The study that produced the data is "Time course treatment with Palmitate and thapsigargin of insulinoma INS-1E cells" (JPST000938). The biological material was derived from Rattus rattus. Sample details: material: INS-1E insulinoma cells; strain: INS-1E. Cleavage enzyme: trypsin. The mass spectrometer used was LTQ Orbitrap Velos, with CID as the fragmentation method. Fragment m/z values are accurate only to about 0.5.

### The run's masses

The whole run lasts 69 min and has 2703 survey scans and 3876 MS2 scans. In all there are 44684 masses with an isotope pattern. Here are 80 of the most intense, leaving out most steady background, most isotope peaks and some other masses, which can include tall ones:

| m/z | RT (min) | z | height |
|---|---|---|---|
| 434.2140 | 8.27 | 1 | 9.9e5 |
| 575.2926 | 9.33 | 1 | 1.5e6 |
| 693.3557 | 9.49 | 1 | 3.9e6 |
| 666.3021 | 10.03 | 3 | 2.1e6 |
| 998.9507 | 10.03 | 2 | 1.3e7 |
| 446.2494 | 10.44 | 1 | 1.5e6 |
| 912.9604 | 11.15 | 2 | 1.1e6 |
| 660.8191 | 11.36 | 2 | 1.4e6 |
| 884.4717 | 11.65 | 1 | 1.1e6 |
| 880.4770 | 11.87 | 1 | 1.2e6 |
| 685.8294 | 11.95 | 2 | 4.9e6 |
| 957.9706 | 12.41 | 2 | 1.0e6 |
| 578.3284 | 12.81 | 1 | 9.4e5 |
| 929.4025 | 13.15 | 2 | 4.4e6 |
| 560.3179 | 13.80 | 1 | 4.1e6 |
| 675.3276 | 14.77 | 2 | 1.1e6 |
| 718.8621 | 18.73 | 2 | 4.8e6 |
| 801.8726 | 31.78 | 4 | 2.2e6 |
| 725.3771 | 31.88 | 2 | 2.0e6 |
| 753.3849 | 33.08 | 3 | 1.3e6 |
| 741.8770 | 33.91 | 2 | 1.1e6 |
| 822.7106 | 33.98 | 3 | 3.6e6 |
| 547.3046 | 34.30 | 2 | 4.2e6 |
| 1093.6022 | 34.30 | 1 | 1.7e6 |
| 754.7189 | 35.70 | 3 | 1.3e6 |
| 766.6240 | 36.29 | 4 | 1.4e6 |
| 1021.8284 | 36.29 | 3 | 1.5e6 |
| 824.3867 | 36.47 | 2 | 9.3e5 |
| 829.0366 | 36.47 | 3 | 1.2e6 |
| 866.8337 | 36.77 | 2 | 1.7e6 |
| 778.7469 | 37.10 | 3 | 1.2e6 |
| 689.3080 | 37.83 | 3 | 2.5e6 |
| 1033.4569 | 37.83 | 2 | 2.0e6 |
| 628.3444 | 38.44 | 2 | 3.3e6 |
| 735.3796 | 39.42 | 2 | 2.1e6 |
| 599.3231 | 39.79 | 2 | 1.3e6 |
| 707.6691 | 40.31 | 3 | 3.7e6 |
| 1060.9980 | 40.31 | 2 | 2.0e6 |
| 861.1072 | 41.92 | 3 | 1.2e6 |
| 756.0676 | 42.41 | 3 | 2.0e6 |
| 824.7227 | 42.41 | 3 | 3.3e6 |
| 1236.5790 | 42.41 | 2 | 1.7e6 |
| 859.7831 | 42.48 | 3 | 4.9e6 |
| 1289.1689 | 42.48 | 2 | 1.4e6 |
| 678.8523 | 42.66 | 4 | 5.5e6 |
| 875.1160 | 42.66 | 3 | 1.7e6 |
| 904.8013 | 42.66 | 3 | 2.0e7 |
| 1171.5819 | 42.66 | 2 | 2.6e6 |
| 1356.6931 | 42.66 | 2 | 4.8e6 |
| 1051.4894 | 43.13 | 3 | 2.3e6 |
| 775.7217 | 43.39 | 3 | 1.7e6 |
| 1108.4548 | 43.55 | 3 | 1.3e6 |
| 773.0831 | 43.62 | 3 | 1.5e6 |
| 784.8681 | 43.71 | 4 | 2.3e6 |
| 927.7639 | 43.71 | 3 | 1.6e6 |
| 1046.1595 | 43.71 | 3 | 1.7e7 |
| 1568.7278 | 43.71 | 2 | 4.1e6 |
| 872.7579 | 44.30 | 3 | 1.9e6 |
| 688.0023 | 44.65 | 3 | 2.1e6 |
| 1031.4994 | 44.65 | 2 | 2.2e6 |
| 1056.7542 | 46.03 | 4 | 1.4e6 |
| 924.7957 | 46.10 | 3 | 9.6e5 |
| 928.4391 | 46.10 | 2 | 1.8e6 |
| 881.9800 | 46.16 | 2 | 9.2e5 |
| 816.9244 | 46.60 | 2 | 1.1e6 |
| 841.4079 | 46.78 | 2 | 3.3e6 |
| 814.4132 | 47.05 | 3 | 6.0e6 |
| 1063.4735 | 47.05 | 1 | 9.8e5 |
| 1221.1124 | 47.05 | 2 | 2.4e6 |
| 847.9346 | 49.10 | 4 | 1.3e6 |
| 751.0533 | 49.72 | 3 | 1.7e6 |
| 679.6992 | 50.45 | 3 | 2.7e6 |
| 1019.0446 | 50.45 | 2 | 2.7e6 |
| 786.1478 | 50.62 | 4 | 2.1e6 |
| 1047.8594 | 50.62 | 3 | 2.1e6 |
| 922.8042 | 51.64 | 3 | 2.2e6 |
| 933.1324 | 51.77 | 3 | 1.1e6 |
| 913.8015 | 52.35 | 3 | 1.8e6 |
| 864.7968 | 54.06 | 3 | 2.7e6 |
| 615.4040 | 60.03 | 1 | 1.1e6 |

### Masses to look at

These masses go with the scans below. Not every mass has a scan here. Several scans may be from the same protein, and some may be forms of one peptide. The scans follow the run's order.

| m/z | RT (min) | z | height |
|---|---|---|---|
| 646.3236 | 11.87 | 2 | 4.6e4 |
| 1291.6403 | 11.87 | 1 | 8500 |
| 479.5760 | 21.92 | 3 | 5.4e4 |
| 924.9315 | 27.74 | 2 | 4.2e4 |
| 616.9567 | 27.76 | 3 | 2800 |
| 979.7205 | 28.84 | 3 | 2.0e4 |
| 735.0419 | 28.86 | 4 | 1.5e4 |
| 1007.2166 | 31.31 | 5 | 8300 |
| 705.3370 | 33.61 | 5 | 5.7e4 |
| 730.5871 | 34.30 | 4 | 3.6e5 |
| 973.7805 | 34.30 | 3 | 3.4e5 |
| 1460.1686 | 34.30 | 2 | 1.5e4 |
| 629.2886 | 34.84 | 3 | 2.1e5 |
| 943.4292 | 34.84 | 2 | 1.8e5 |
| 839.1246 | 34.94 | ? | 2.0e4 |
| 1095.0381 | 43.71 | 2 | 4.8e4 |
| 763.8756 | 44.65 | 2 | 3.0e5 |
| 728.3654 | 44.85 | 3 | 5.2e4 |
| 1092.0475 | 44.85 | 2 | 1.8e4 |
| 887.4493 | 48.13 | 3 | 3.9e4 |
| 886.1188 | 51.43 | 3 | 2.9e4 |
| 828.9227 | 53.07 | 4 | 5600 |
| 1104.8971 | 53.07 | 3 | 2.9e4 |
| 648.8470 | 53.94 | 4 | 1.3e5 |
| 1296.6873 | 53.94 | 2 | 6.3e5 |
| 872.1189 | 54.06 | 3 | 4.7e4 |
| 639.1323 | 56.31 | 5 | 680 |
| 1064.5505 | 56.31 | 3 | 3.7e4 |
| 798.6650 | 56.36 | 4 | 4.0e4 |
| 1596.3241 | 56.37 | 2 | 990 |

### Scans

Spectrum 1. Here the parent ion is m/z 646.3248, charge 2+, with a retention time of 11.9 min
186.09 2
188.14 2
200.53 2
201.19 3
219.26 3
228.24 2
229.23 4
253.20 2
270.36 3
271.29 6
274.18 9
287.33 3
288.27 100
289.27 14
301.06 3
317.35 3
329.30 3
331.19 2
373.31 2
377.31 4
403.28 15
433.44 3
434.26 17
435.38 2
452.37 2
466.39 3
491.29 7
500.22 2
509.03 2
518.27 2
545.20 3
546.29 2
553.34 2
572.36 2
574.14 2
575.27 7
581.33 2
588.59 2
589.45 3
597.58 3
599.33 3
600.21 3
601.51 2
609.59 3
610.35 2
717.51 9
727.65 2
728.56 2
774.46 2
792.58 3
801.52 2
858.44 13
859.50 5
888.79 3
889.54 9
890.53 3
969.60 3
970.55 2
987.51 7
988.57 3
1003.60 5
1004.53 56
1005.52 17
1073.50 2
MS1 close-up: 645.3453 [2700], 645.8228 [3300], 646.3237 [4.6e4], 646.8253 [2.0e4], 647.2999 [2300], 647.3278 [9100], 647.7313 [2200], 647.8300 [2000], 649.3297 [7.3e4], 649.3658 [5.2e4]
Assignments: y2 = 288.27; b7 = 1004.53; b1 = 434.26; b7 iso1 = 1005.52; y3 = 403.28; y8 = 858.44; b6 = 889.54; b4 = 717.51; b2 = 491.29; y5 = 575.27; b7-17 = 987.51; y2-17 = 271.29; y8 iso1 = 859.50; b7-17 iso1 = 988.57; b6 iso1 = 890.53; y4 = 518.27; y4-18 = 500.22; b5 = 774.46; b1 iso1 = 435.38
Hits:
- [iTRAQ8plex]-EGPEGN[Deamidated]DIR | 99%
Protein: AMP deaminase 2 (Ampd2, Q02356, Rattus norvegicus) (or a close relative)

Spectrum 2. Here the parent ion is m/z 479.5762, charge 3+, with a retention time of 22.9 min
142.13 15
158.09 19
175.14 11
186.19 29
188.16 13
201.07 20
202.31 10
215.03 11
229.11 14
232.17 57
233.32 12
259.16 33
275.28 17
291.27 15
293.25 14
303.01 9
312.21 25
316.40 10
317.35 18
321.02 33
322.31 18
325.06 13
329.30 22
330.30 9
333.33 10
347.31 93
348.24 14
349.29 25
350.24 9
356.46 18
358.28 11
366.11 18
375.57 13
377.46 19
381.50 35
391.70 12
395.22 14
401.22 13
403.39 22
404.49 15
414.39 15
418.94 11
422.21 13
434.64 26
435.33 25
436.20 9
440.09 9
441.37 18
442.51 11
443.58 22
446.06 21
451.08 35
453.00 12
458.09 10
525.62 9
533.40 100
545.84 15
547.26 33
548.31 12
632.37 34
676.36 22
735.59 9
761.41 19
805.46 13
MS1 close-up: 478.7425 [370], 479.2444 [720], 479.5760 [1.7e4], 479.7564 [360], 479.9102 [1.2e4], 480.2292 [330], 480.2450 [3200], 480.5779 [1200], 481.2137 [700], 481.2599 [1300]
Assignments: b2 = 533.40; y3 = 347.31; y2 = 232.17; b4^2 = 381.50; y5 = 547.26; y6 = 676.36; y7^2 = 403.39; b5^2 = 446.06; b4 = 761.41; y1-17 = 158.09; b7^2 = 545.84; y7 = 805.46; y8^2 = 453.00; y5 iso1 = 548.31; y1 = 175.14
Hits:
- [iTRAQ8plex]-EVVEEAEN[Deamidated]GR | 99%
Protein: Prothymosin alpha (Ptma, P06302, Rattus norvegicus)

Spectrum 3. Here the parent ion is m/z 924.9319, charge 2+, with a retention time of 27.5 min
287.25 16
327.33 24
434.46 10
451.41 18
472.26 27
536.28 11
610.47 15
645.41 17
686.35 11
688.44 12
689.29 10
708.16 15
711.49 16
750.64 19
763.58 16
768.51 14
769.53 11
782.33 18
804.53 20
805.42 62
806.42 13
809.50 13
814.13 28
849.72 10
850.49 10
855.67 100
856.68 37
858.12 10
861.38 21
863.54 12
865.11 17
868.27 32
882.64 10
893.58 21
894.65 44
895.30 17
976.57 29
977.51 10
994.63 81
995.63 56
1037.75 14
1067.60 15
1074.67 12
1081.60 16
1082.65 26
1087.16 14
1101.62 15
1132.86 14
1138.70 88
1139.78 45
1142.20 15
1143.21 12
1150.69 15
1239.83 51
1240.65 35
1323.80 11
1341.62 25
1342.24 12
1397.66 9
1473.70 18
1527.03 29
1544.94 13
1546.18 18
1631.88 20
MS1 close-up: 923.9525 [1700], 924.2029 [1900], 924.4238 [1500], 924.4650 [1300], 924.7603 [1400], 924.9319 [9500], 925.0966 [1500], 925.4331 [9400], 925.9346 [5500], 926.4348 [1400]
Assignments: b6 = 855.67; b9 = 1138.70; y10 = 994.63; y10 iso1 = 995.63; b10 = 1239.83; b9 iso1 = 1139.78; b6 iso1 = 856.68; b10 iso1 = 1240.65; y10-18 = 976.57; b5-18 = 750.64; y8 = 782.33; y15 = 1473.70; y11 = 1081.60; y7 = 711.49; y6 = 610.47; y12-18 = 1150.69; b8 = 1067.60; b5 = 768.51; y10-18 iso1 = 977.51; b12 = 1397.66
Hits:
- [iTRAQ8plex]-AGM[Oxidation]TSSPDATTGQTFG | 90%
Protein: Zinc finger protein 148 (Znf148, Q62806, Rattus norvegicus)

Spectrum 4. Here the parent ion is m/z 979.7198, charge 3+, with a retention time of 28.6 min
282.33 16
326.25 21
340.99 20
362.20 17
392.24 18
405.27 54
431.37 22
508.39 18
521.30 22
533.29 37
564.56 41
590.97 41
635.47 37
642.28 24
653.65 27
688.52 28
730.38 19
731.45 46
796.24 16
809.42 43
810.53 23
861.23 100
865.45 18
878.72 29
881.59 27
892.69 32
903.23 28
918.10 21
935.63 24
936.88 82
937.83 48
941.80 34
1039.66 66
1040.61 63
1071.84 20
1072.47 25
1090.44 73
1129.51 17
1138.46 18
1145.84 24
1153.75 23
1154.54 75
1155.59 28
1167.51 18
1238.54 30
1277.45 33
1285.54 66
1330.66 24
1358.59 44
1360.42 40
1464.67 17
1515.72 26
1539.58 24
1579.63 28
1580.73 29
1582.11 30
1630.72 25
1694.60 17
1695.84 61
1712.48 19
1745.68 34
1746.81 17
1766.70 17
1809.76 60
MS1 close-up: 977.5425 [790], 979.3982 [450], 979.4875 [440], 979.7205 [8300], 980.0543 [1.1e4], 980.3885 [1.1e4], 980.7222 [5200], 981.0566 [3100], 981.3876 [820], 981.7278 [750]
Assignments: b8 = 1154.54; b13 = 1809.76; y8^2 = 405.27; y13 = 1358.59; y8 = 809.42; y16^2 = 892.69; b11 iso1 = 1580.73; b8 iso1 = 1155.59; b11 = 1579.63; y8 iso1 = 810.53; y19^2 = 1071.84; b4^2 = 340.99; b1 = 362.20; y20^2 = 1129.51; b10 = 1464.67; b12 = 1694.60; y16-17 = 1766.70
Hits:
- [iTRAQ8plex]-GGM[Oxidation]NDEDDFYDDDM[Oxidation]GDGGGGSYRR | 90%
Protein: Zinc finger CCCH-type containing 4 (Zc3h4, A0A8I6G746, Rattus norvegicus)

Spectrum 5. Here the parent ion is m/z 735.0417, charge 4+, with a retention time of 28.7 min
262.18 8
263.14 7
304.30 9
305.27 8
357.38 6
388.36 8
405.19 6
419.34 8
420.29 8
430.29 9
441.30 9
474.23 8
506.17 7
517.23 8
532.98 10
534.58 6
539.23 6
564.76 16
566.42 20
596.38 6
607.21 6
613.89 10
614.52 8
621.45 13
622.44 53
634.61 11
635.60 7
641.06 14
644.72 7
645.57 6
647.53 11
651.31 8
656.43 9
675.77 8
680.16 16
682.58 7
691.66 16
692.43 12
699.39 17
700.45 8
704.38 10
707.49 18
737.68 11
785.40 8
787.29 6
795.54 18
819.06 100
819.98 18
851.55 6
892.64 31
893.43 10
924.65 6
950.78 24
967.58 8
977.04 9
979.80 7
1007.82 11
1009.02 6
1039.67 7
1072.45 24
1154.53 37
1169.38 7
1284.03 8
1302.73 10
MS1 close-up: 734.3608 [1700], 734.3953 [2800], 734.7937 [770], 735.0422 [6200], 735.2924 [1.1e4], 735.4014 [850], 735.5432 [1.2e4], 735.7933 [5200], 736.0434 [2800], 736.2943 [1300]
Same neutral mass as scan 4, in a different charge state and at about the same time. Recurring here: that scan's b8, y8^2 and y16^2.
Assignments: y15^2 = 819.06; y12^2 = 622.44; b8 = 1154.53; y16^2 = 892.64; b3 = 566.42; b5 = 795.54; y13^2 = 680.16; y11^2 = 564.76; y5-17 = 621.45; y14^2 = 737.68; y18^2 or b15^2 = 1007.82; b2 = 419.34; b7 = 1039.67; y8^2 = 405.19
Hits:
- [iTRAQ8plex]-GGM[Oxidation]NDEDDFYDDDM[Oxidation]GDGGGGSYRR | 99%
Protein: Zinc finger CCCH-type containing 4 (Zc3h4, A0A8I6G746, Rattus norvegicus)

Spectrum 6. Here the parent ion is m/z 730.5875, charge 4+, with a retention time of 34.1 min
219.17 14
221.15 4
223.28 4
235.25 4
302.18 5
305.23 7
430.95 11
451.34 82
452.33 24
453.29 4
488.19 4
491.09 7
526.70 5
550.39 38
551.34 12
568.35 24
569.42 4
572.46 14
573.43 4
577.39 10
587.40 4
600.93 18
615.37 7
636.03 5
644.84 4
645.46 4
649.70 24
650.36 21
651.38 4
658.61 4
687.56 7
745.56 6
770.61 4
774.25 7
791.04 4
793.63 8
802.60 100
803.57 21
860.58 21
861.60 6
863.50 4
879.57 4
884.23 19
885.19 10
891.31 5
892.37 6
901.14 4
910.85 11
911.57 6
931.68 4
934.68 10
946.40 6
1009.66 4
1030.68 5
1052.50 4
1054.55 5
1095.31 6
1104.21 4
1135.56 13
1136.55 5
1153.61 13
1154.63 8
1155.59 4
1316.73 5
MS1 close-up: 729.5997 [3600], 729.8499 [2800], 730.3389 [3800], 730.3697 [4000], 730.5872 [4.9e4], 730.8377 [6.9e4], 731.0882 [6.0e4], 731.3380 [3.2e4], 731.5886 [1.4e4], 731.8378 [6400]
Assignments: y12^2 = 802.60; y1 = 451.34; y2 = 550.39; y1 iso1 = 452.33; y4 or b12^2 = 860.58; y13^2 = 884.23; y8^2 = 600.93; y7^2 = 572.46; b7-18 = 1135.56; b7 = 1153.61; y2 iso1 = 551.34; y19^3 = 910.85; y4^2 = 430.95; b7^2 = 577.39; y14^2 = 934.68; y12-18^2 = 793.63; b7 iso1 = 1154.63; b2 = 305.23; b4 = 491.09; y10^2 = 745.56; b16^2 = 1030.68; b8 = 1316.73; b6 = 1052.50; y5 = 931.68; b17^2 = 1104.21
Hits:
- [Acetyl]-M[Oxidation]DGEEK[iTRAQ8plex]TYGGC[Carbamidomethyl]EGPDAM[Oxidation]YVK[iTRAQ8plex] | 99%
Protein: Elongin-C (Eloc, P83941, Rattus norvegicus)

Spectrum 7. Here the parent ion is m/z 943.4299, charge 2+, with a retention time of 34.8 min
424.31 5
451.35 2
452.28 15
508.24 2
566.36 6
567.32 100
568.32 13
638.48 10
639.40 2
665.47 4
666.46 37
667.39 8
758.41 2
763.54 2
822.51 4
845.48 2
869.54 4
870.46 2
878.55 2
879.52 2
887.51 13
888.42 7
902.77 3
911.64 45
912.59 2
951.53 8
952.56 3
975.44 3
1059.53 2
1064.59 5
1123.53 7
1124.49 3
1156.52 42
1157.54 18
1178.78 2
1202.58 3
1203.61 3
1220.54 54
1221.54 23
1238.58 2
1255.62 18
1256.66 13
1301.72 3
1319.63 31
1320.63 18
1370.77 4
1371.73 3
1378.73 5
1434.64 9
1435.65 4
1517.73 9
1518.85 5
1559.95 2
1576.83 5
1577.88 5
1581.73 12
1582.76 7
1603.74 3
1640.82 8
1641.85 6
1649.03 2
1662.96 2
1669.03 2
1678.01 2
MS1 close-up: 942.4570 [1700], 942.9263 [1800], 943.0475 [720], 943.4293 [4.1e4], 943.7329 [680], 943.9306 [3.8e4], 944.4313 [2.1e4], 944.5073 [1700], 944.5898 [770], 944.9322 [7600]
Assignments: b2 = 567.32; y11 = 1220.54; b3 = 666.46; y12 = 1319.63; y11 iso1 = 1221.54; y12 iso1 = 1320.63; b1 = 452.28; b2 iso1 = 568.32; a3 = 638.48; y13 = 1434.64; b12 = 1640.82; b3 iso1 = 667.39; y8 = 951.53; y10 = 1123.53; b12 iso1 = 1641.85; b10 = 1378.73; a1 = 424.31; b7 = 1064.59; y7 = 822.51; y13 iso1 = 1435.65; y12-18 = 1301.72; y11-17 = 1203.61; y8 iso1 = 952.56; y11-18 = 1202.58; y10 iso1 = 1124.49; b4 = 763.54; y4 = 508.24
Hits:
- [iTRAQ8plex]-FDVPGDENAEM[Oxidation]DAR | 99%
Protein: IQ motif containing GTPase activating protein 1 (Iqgap1, A0A8I6AJK7, Rattus norvegicus)

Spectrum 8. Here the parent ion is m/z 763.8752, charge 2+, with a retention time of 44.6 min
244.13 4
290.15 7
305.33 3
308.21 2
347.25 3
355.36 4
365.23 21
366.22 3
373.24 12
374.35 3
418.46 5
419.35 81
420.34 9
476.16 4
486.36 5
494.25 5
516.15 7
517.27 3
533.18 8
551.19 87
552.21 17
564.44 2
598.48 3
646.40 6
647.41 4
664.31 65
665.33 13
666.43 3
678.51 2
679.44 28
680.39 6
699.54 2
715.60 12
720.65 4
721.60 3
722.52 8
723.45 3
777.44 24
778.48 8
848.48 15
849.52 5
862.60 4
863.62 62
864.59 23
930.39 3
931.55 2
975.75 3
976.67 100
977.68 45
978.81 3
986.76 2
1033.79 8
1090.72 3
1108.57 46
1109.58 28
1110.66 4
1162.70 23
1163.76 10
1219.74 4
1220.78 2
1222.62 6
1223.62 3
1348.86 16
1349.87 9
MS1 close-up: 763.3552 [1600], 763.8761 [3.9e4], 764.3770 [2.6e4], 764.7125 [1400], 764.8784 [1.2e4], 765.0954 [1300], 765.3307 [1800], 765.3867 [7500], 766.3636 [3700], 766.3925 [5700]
Assignments: b6 = 976.67; y5 = 551.19; b1 = 419.35; y6 = 664.31; b5 = 863.62; y10 = 1108.57; b6 iso1 = 977.68; b3 = 679.44; y10 iso1 = 1109.58; y7 = 777.44; b5 iso1 = 864.59; b8 = 1162.70; y3 = 365.23; y5 iso1 = 552.21; b10 = 1348.86; y8 = 848.48; y6 iso1 = 665.33; b8 iso1 = 1163.76; b1 iso1 = 420.34; b10 iso1 = 1349.87; y5-18 = 533.18; b7 = 1033.79; a4 = 722.52; y7 iso1 = 778.48; y2-18 = 290.15; y6-18 = 646.40; b3 iso1 = 680.39; y8 iso1 = 849.52; y4 = 494.25; b9 = 1219.74; y4-18 = 476.16; y10-18 = 1090.72; y3-18 = 347.25; y3 iso1 = 366.22; b9 iso1 = 1220.78; y2 = 308.21
Hits:
- [iTRAQ8plex]-NPYALLGEGEC[Carbamidomethyl] | 99%
Protein: Guanine nucleotide-binding protein-like 1 (Gnl1, Q6MG06, Rattus norvegicus)

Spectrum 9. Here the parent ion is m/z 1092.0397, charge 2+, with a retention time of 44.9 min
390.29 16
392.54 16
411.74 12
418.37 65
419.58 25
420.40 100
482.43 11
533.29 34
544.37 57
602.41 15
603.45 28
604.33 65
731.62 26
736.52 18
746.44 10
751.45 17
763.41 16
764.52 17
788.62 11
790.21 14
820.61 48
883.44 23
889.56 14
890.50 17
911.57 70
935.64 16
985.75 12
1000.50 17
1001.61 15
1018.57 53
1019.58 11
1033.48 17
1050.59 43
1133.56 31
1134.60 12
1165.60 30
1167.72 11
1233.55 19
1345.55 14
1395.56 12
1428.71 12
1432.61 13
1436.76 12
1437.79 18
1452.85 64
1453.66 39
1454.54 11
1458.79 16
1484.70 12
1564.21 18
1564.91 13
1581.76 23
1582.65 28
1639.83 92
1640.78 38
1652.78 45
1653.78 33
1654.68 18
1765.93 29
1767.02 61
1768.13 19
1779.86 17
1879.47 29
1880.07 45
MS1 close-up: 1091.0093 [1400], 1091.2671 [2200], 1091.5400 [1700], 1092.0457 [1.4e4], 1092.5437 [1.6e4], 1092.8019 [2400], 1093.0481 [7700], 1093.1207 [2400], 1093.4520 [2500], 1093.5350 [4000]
Assignments: b12 = 1639.83; b1 = 418.37; y12 = 1452.85; y4 = 544.37; y8 = 1018.57; y14 = 1652.78; b7 = 1050.59; y12 iso1 = 1453.66; b12 iso1 = 1640.78; y14 iso1 = 1653.78; y9 = 1133.56; b8 = 1165.60; y15 = 1765.93; b4 = 731.62; y15^2 = 883.44; y13 = 1581.76; y8-18 = 1000.50; b6 = 935.64; a1 = 390.29; b3 = 602.41; y7 = 889.56; y9 iso1 = 1134.60; y11 = 1395.56; b5 = 788.62; y8 iso1 = 1019.58
Hits:
- [iTRAQ8plex]-LLAEGFDDETEDQQLR | 99%
Protein: AP-4 complex subunit epsilon (Ap4e1, A0ABK0M9P9, Rattus norvegicus)

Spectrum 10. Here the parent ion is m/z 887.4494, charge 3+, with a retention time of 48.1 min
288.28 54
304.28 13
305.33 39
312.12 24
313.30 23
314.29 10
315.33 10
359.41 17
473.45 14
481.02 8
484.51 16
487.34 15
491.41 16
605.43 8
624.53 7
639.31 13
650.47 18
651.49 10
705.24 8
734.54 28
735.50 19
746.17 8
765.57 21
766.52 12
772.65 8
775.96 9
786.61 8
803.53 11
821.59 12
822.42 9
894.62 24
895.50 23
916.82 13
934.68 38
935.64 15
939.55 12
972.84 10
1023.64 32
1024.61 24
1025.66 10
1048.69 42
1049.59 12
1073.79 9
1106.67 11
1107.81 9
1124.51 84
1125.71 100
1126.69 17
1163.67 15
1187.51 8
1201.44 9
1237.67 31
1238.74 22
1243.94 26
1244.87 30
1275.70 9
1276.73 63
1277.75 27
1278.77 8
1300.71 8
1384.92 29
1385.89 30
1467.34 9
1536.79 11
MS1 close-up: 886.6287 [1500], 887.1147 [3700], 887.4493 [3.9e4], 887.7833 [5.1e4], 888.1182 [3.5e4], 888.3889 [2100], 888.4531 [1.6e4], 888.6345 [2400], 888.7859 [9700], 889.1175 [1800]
Assignments: y9 = 1124.51; b9 = 1276.73; y2 = 288.28; b6 = 934.68; y8 = 1023.64; y10 = 1237.67; y11 iso1 = 1385.89; y11 = 1384.92; b4 = 734.54; b9 iso1 = 1277.75; b19^2 = 1243.94; y7 = 894.62; y8 iso1 = 1024.61; y10 iso1 = 1238.74; y6 = 765.57; y5 = 650.47; y3 = 359.41; b2 = 491.41; y4 = 487.34; b8 = 1163.67; b6 iso1 = 935.64; b2-18 = 473.45; y6 iso1 = 766.52; b5 = 821.59; b11 = 1536.79; b5-18 = 803.53; y9-18 = 1106.67; y5 iso1 = 651.49; y9-18 iso1 = 1107.81; b3 = 605.43; b18^2 = 1187.51
Hits:
- [iTRAQ8plex]-SVNESLN[Deamidated]NLFITEEDYQALR | 65%
- [iTRAQ8plex]-SVNESLNN[Deamidated]LFITEEDYQALR | 25%
The site of the modification is ambiguous.
Protein: Clathrin heavy chain 1 (Cltc, P11442, Rattus norvegicus)

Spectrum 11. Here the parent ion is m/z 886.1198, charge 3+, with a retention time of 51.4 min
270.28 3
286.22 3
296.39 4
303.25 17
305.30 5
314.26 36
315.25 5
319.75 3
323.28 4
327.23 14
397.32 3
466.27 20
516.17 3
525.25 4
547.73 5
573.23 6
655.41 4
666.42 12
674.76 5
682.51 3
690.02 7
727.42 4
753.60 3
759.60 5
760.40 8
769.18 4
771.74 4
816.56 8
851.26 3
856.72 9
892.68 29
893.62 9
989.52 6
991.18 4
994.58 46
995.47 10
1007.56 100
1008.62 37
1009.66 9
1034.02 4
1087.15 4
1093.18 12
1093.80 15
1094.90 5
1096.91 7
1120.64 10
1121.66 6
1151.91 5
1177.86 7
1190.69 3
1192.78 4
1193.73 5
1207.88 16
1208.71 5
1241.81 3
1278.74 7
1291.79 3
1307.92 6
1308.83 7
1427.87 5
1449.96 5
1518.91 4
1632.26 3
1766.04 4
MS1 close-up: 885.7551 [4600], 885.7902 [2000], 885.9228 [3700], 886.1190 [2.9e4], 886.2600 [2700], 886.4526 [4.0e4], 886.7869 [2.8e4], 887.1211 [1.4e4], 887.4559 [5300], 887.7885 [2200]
Assignments: y8 = 1007.56; b6 = 994.58; y8 iso1 = 1008.62; y7 = 892.68; y3 = 466.27; y2 = 303.25; b7 = 1093.80; y5 = 666.42; y9 = 1120.64; b6 iso1 = 995.47; y7 iso1 = 893.62; b13-18^2 = 816.56; b10^2 = 690.02; b19^2 = 1177.86; y11 = 1278.74; y9 iso1 = 1121.66; y8-18 = 989.52; b11 = 1449.96; b7 iso1 = 1094.90; b8 = 1192.78; b12-18 = 1518.91; b18-18^2 = 1087.15; b12^2 = 769.18; b20^2 = 1241.81; y2-17 = 286.22
Hits:
- [iTRAQ8plex]-NFDEAIVVDAASLDPESLYQR | 99%
Protein: A-kinase anchor protein 10, mitochondrial (Akap10, A0A8I6ABZ8, Rattus norvegicus)

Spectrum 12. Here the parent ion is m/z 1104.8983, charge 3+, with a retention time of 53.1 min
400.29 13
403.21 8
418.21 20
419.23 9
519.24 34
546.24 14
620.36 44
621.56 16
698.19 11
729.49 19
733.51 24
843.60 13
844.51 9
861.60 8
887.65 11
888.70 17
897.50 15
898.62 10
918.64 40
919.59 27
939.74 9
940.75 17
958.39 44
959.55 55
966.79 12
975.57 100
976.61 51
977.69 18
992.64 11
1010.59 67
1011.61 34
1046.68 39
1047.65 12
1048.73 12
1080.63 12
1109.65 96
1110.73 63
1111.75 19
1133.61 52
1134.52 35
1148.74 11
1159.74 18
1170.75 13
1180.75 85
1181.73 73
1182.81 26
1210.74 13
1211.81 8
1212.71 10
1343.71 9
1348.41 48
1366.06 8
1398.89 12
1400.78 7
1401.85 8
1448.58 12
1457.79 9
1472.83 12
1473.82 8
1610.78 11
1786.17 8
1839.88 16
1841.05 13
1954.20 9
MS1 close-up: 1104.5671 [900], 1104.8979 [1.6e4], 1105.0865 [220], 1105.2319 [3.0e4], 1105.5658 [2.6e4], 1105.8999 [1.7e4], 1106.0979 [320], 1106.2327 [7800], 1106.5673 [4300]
Assignments: y9 = 975.57; b7 = 1109.65; b8 = 1180.75; b8 iso1 = 1181.73; b6 = 1010.59; b7 iso1 = 1110.73; y11 = 1133.61; y5 = 620.36; y8 = 918.64; y10 = 1046.68; y11 iso1 = 1134.52; y4 = 519.24; b6 iso1 = 1011.61; y8 iso1 = 919.59; y6 = 733.51; y3 = 418.21; b3 = 729.49; y5 iso1 = 621.56; b5 = 897.50; y3-18 = 400.29; y10 iso1 = 1047.65; b25^2 = 1448.58; b6-18 = 992.64; b12 = 1610.78; b5 iso1 = 898.62; y13-18 = 1343.71; y14-17 = 1457.79; y7 = 861.60
Hits:
- [iTRAQ8plex]-YM[Oxidation]NPAIVAPDAFDIIDLSAGGQLTTDQR | 99%
Protein: IQ motif containing GTPase activating protein 1 (Iqgap1, A0A8I6AJK7, Rattus norvegicus)

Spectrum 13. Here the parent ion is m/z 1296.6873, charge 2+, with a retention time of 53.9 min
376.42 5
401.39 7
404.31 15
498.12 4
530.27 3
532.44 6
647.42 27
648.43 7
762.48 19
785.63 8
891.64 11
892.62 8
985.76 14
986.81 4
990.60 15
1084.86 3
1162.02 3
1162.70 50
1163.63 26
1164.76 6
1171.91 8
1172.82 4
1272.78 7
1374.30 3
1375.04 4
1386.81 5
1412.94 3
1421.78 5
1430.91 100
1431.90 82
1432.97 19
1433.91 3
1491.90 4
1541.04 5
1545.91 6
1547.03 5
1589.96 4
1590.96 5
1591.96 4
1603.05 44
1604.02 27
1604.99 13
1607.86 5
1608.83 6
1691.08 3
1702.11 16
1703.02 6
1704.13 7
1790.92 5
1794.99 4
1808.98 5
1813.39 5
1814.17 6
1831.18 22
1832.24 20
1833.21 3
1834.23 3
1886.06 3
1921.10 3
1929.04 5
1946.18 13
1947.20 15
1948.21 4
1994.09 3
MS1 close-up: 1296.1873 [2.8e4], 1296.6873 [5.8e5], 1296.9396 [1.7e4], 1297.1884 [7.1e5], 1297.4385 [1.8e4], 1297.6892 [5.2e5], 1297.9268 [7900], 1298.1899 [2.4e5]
Assignments: y14 = 1430.91; y14 iso1 = 1431.90; b8 = 1162.70; y16 = 1603.05; y16 iso1 = 1604.02; b3 = 647.42; b8 iso1 = 1163.63; y18 = 1831.18; y18 iso1 = 1832.24; b4 = 762.48; y17 = 1702.11; b6 = 990.60; b1 = 404.31; y19 iso1 = 1947.20; y9 = 985.76; y19 = 1946.18; b5 = 891.64; y7 = 785.63; y11 = 1171.91; b5 iso1 = 892.62; b3 iso1 = 648.43; y12 = 1272.78; y3 = 401.39; b13 iso1 = 1608.83; b2 = 532.44; y15 = 1545.91; y17 iso1 = 1703.02; b13 = 1607.86; a1 = 376.42; y15 iso1 = 1547.03; b13-17 = 1590.96; y19-17 = 1929.04; b11 = 1421.78; b15-17 = 1790.92; y11 iso1 = 1172.82; b12-17 = 1491.90; b13-18 = 1589.96; b13-17 iso1 = 1591.96; y9 iso1 = 986.81; y14-18 = 1412.94; y10 = 1084.86; b14-18 = 1691.08; b16 = 1921.10; y4 = 530.27
Hits:
- [iTRAQ8plex]-VQDDEVGDGTTSVTVLAAELLR | 99%
Protein: T-complex protein 1 subunit beta (Cct2, Q5XIM9, Rattus norvegicus)

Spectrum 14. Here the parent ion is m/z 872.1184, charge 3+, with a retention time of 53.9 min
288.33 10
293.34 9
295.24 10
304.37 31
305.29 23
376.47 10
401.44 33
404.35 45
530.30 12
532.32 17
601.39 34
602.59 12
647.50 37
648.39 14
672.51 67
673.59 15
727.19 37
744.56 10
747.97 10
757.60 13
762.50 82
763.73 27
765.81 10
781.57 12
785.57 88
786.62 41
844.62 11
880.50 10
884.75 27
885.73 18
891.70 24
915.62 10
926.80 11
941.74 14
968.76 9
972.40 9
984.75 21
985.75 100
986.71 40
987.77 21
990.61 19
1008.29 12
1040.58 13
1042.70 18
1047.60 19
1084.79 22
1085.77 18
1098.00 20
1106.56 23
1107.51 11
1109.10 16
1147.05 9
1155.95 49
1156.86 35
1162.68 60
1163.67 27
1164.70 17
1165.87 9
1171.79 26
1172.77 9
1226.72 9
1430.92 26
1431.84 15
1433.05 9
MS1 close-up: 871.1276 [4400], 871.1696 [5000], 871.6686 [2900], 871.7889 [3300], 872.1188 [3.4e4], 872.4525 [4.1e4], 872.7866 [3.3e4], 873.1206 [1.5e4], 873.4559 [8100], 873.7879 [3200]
Assignments: no assignments
Hits: unknown

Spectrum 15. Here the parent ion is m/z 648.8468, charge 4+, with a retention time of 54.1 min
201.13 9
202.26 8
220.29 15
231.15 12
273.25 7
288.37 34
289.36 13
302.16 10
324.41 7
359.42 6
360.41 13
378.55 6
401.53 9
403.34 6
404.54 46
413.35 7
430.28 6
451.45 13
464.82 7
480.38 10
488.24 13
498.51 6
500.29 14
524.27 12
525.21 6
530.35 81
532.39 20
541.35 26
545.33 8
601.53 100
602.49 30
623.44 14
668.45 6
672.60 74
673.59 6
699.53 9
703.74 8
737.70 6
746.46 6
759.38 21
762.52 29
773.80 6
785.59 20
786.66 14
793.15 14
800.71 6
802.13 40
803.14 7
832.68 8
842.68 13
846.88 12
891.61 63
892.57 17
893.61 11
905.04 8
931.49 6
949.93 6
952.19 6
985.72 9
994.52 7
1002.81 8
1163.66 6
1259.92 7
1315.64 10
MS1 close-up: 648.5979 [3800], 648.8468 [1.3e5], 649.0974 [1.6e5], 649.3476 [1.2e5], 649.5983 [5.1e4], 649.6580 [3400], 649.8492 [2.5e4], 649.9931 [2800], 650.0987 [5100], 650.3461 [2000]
Same neutral mass as scan 13, at another charge and at about the same time. Recurring here: scan 13's b1, b2, b4, b5, y3, y4, y7 and y9.
Assignments: y5 = 601.53; y4 = 530.35; y6 = 672.60; b5 = 891.61; b1 = 404.54; y16^2 = 802.13; y2 = 288.37; y5 iso1 = 602.49; b4 = 762.52; y7 = 785.59; b2 = 532.39; b5 iso1 = 892.57; y16-18^2 = 793.15; y17-18^2 = 842.68; y3 = 401.53; y9 = 985.72; y6 iso1 = 673.59; b16-18^2 = 952.19; y15^2 = 773.80
Hits:
- [iTRAQ8plex]-VQDDEVGDGTTSVTVLAAELLR | 99%
Protein: T-complex protein 1 subunit beta (Cct2, Q5XIM9, Rattus norvegicus)

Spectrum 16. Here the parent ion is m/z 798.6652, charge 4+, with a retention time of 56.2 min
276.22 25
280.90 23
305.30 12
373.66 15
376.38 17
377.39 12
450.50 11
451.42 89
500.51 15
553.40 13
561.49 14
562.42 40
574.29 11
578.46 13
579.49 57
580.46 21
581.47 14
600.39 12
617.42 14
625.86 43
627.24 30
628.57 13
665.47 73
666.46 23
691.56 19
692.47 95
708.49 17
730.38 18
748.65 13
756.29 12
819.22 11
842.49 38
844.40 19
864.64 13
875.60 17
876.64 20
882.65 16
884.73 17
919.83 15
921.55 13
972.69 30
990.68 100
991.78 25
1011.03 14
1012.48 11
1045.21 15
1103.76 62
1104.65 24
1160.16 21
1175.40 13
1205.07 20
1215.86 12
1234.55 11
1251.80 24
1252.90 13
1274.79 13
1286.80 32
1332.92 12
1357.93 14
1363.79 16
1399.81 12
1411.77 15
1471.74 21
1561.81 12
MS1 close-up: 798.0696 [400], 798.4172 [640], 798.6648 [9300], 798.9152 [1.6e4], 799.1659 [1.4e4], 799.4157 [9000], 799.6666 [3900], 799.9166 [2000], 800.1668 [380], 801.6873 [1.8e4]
Assignments: b7 = 990.68; y3 = 692.47; y1 = 451.42; b4 = 665.47; b8 = 1103.76; y2 = 579.49; b9^2 = 625.86; b7-18 = 972.69; y6 = 991.78; b8 iso1 = 1104.65; b4 iso1 = 666.46; y2 iso1 = 580.46; b1 = 376.38; b6 = 875.60; y14-18^2 = 882.65; y10 = 1363.79; y16^2 = 1045.21; y2-18 = 561.49; b3 = 578.46; y23-18^2 = 1399.81; y19^2 = 1215.86
Hits:
- [iTRAQ8plex]-ASDSPIDLFC[Carbamidomethyl]GDFVGDISEAVIQK[iTRAQ8plex] | 99%
Protein: Guanine deaminase (Gda, Q9WTT6, Rattus norvegicus)

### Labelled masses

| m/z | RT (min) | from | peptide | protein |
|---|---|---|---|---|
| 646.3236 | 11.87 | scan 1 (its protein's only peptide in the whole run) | [iTRAQ8plex]-EGPEGN[Deamidated]DIR | Ampd2 (or a close relative) (rests on one peptide) |
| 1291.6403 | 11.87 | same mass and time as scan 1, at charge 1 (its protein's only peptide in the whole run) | [iTRAQ8plex]-EGPEGN[Deamidated]DIR | Ampd2 (or a close relative) (rests on one peptide) |
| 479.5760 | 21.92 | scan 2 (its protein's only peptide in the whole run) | [iTRAQ8plex]-EVVEEAEN[Deamidated]GR | Ptma (rests on one peptide) |
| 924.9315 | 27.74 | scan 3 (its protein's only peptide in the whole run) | [iTRAQ8plex]-AGM[Oxidation]TSSPDATTGQTFG | Znf148 (rests on one peptide) |
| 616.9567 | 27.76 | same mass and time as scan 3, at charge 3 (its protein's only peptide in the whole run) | [iTRAQ8plex]-AGM[Oxidation]TSSPDATTGQTFG | Znf148 (rests on one peptide) |
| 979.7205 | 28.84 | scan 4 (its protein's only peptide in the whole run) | [iTRAQ8plex]-GGM[Oxidation]NDEDDFYDDDM[Oxidation]GDGGGGSYRR | Zc3h4 (rests on one peptide) |
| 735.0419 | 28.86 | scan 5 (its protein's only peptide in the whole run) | [iTRAQ8plex]-GGM[Oxidation]NDEDDFYDDDM[Oxidation]GDGGGGSYRR | Zc3h4 (rests on one peptide) |
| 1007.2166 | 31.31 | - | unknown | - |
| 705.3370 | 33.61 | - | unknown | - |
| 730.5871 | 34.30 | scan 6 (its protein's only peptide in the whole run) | [Acetyl]-M[Oxidation]DGEEK[iTRAQ8plex]TYGGC[Carbamidomethyl]EGPDAM[Oxidation]YVK[iTRAQ8plex] | Eloc (rests on one peptide) |
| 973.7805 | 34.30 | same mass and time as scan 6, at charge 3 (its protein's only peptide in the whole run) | [Acetyl]-M[Oxidation]DGEEK[iTRAQ8plex]TYGGC[Carbamidomethyl]EGPDAM[Oxidation]YVK[iTRAQ8plex] | Eloc (rests on one peptide) |
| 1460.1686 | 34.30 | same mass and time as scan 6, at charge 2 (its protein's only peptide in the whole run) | [Acetyl]-M[Oxidation]DGEEK[iTRAQ8plex]TYGGC[Carbamidomethyl]EGPDAM[Oxidation]YVK[iTRAQ8plex] | Eloc (rests on one peptide) |
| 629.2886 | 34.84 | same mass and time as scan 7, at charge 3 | [iTRAQ8plex]-FDVPGDENAEM[Oxidation]DAR | Iqgap1 |
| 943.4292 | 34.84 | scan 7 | [iTRAQ8plex]-FDVPGDENAEM[Oxidation]DAR | Iqgap1 |
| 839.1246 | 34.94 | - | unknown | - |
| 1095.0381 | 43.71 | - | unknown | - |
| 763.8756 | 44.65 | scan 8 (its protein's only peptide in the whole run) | [iTRAQ8plex]-NPYALLGEGEC[Carbamidomethyl] | Gnl1 (rests on one peptide) |
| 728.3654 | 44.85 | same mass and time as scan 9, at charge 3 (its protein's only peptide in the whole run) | [iTRAQ8plex]-LLAEGFDDETEDQQLR | Ap4e1 (rests on one peptide) |
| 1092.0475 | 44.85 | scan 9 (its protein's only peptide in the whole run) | [iTRAQ8plex]-LLAEGFDDETEDQQLR | Ap4e1 (rests on one peptide) |
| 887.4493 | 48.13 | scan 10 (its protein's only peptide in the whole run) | [iTRAQ8plex]-SVNESLN[Deamidated]NLFITEEDYQALR (site uncertain) | Cltc (rests on one peptide) |
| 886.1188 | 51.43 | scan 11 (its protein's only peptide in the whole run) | [iTRAQ8plex]-NFDEAIVVDAASLDPESLYQR | Akap10 (rests on one peptide) |
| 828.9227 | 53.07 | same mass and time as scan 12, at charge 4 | [iTRAQ8plex]-YM[Oxidation]NPAIVAPDAFDIIDLSAGGQLTTDQR | Iqgap1 |
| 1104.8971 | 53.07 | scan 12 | [iTRAQ8plex]-YM[Oxidation]NPAIVAPDAFDIIDLSAGGQLTTDQR | Iqgap1 |
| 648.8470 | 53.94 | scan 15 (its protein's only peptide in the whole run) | [iTRAQ8plex]-VQDDEVGDGTTSVTVLAAELLR | Cct2 (rests on one peptide) |
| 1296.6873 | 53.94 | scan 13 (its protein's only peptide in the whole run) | [iTRAQ8plex]-VQDDEVGDGTTSVTVLAAELLR | Cct2 (rests on one peptide) |
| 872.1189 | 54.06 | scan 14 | unknown | - |
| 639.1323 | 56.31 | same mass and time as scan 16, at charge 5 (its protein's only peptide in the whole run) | [iTRAQ8plex]-ASDSPIDLFC[Carbamidomethyl]GDFVGDISEAVIQK[iTRAQ8plex] | Gda (rests on one peptide) |
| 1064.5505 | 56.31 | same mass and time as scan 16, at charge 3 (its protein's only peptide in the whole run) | [iTRAQ8plex]-ASDSPIDLFC[Carbamidomethyl]GDFVGDISEAVIQK[iTRAQ8plex] | Gda (rests on one peptide) |
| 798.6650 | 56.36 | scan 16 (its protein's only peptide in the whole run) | [iTRAQ8plex]-ASDSPIDLFC[Carbamidomethyl]GDFVGDISEAVIQK[iTRAQ8plex] | Gda (rests on one peptide) |
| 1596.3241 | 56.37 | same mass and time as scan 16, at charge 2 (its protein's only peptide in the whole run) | [iTRAQ8plex]-ASDSPIDLFC[Carbamidomethyl]GDFVGDISEAVIQK[iTRAQ8plex] | Gda (rests on one peptide) |

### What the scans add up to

- Scans 7 and 12: 2 peptides of IQ motif containing GTPase activating protein 1 (Iqgap1, A0A8I6AJK7, Rattus norvegicus). These scans cover residues 1314-1341 and 1488-1501 of its 1776 residues.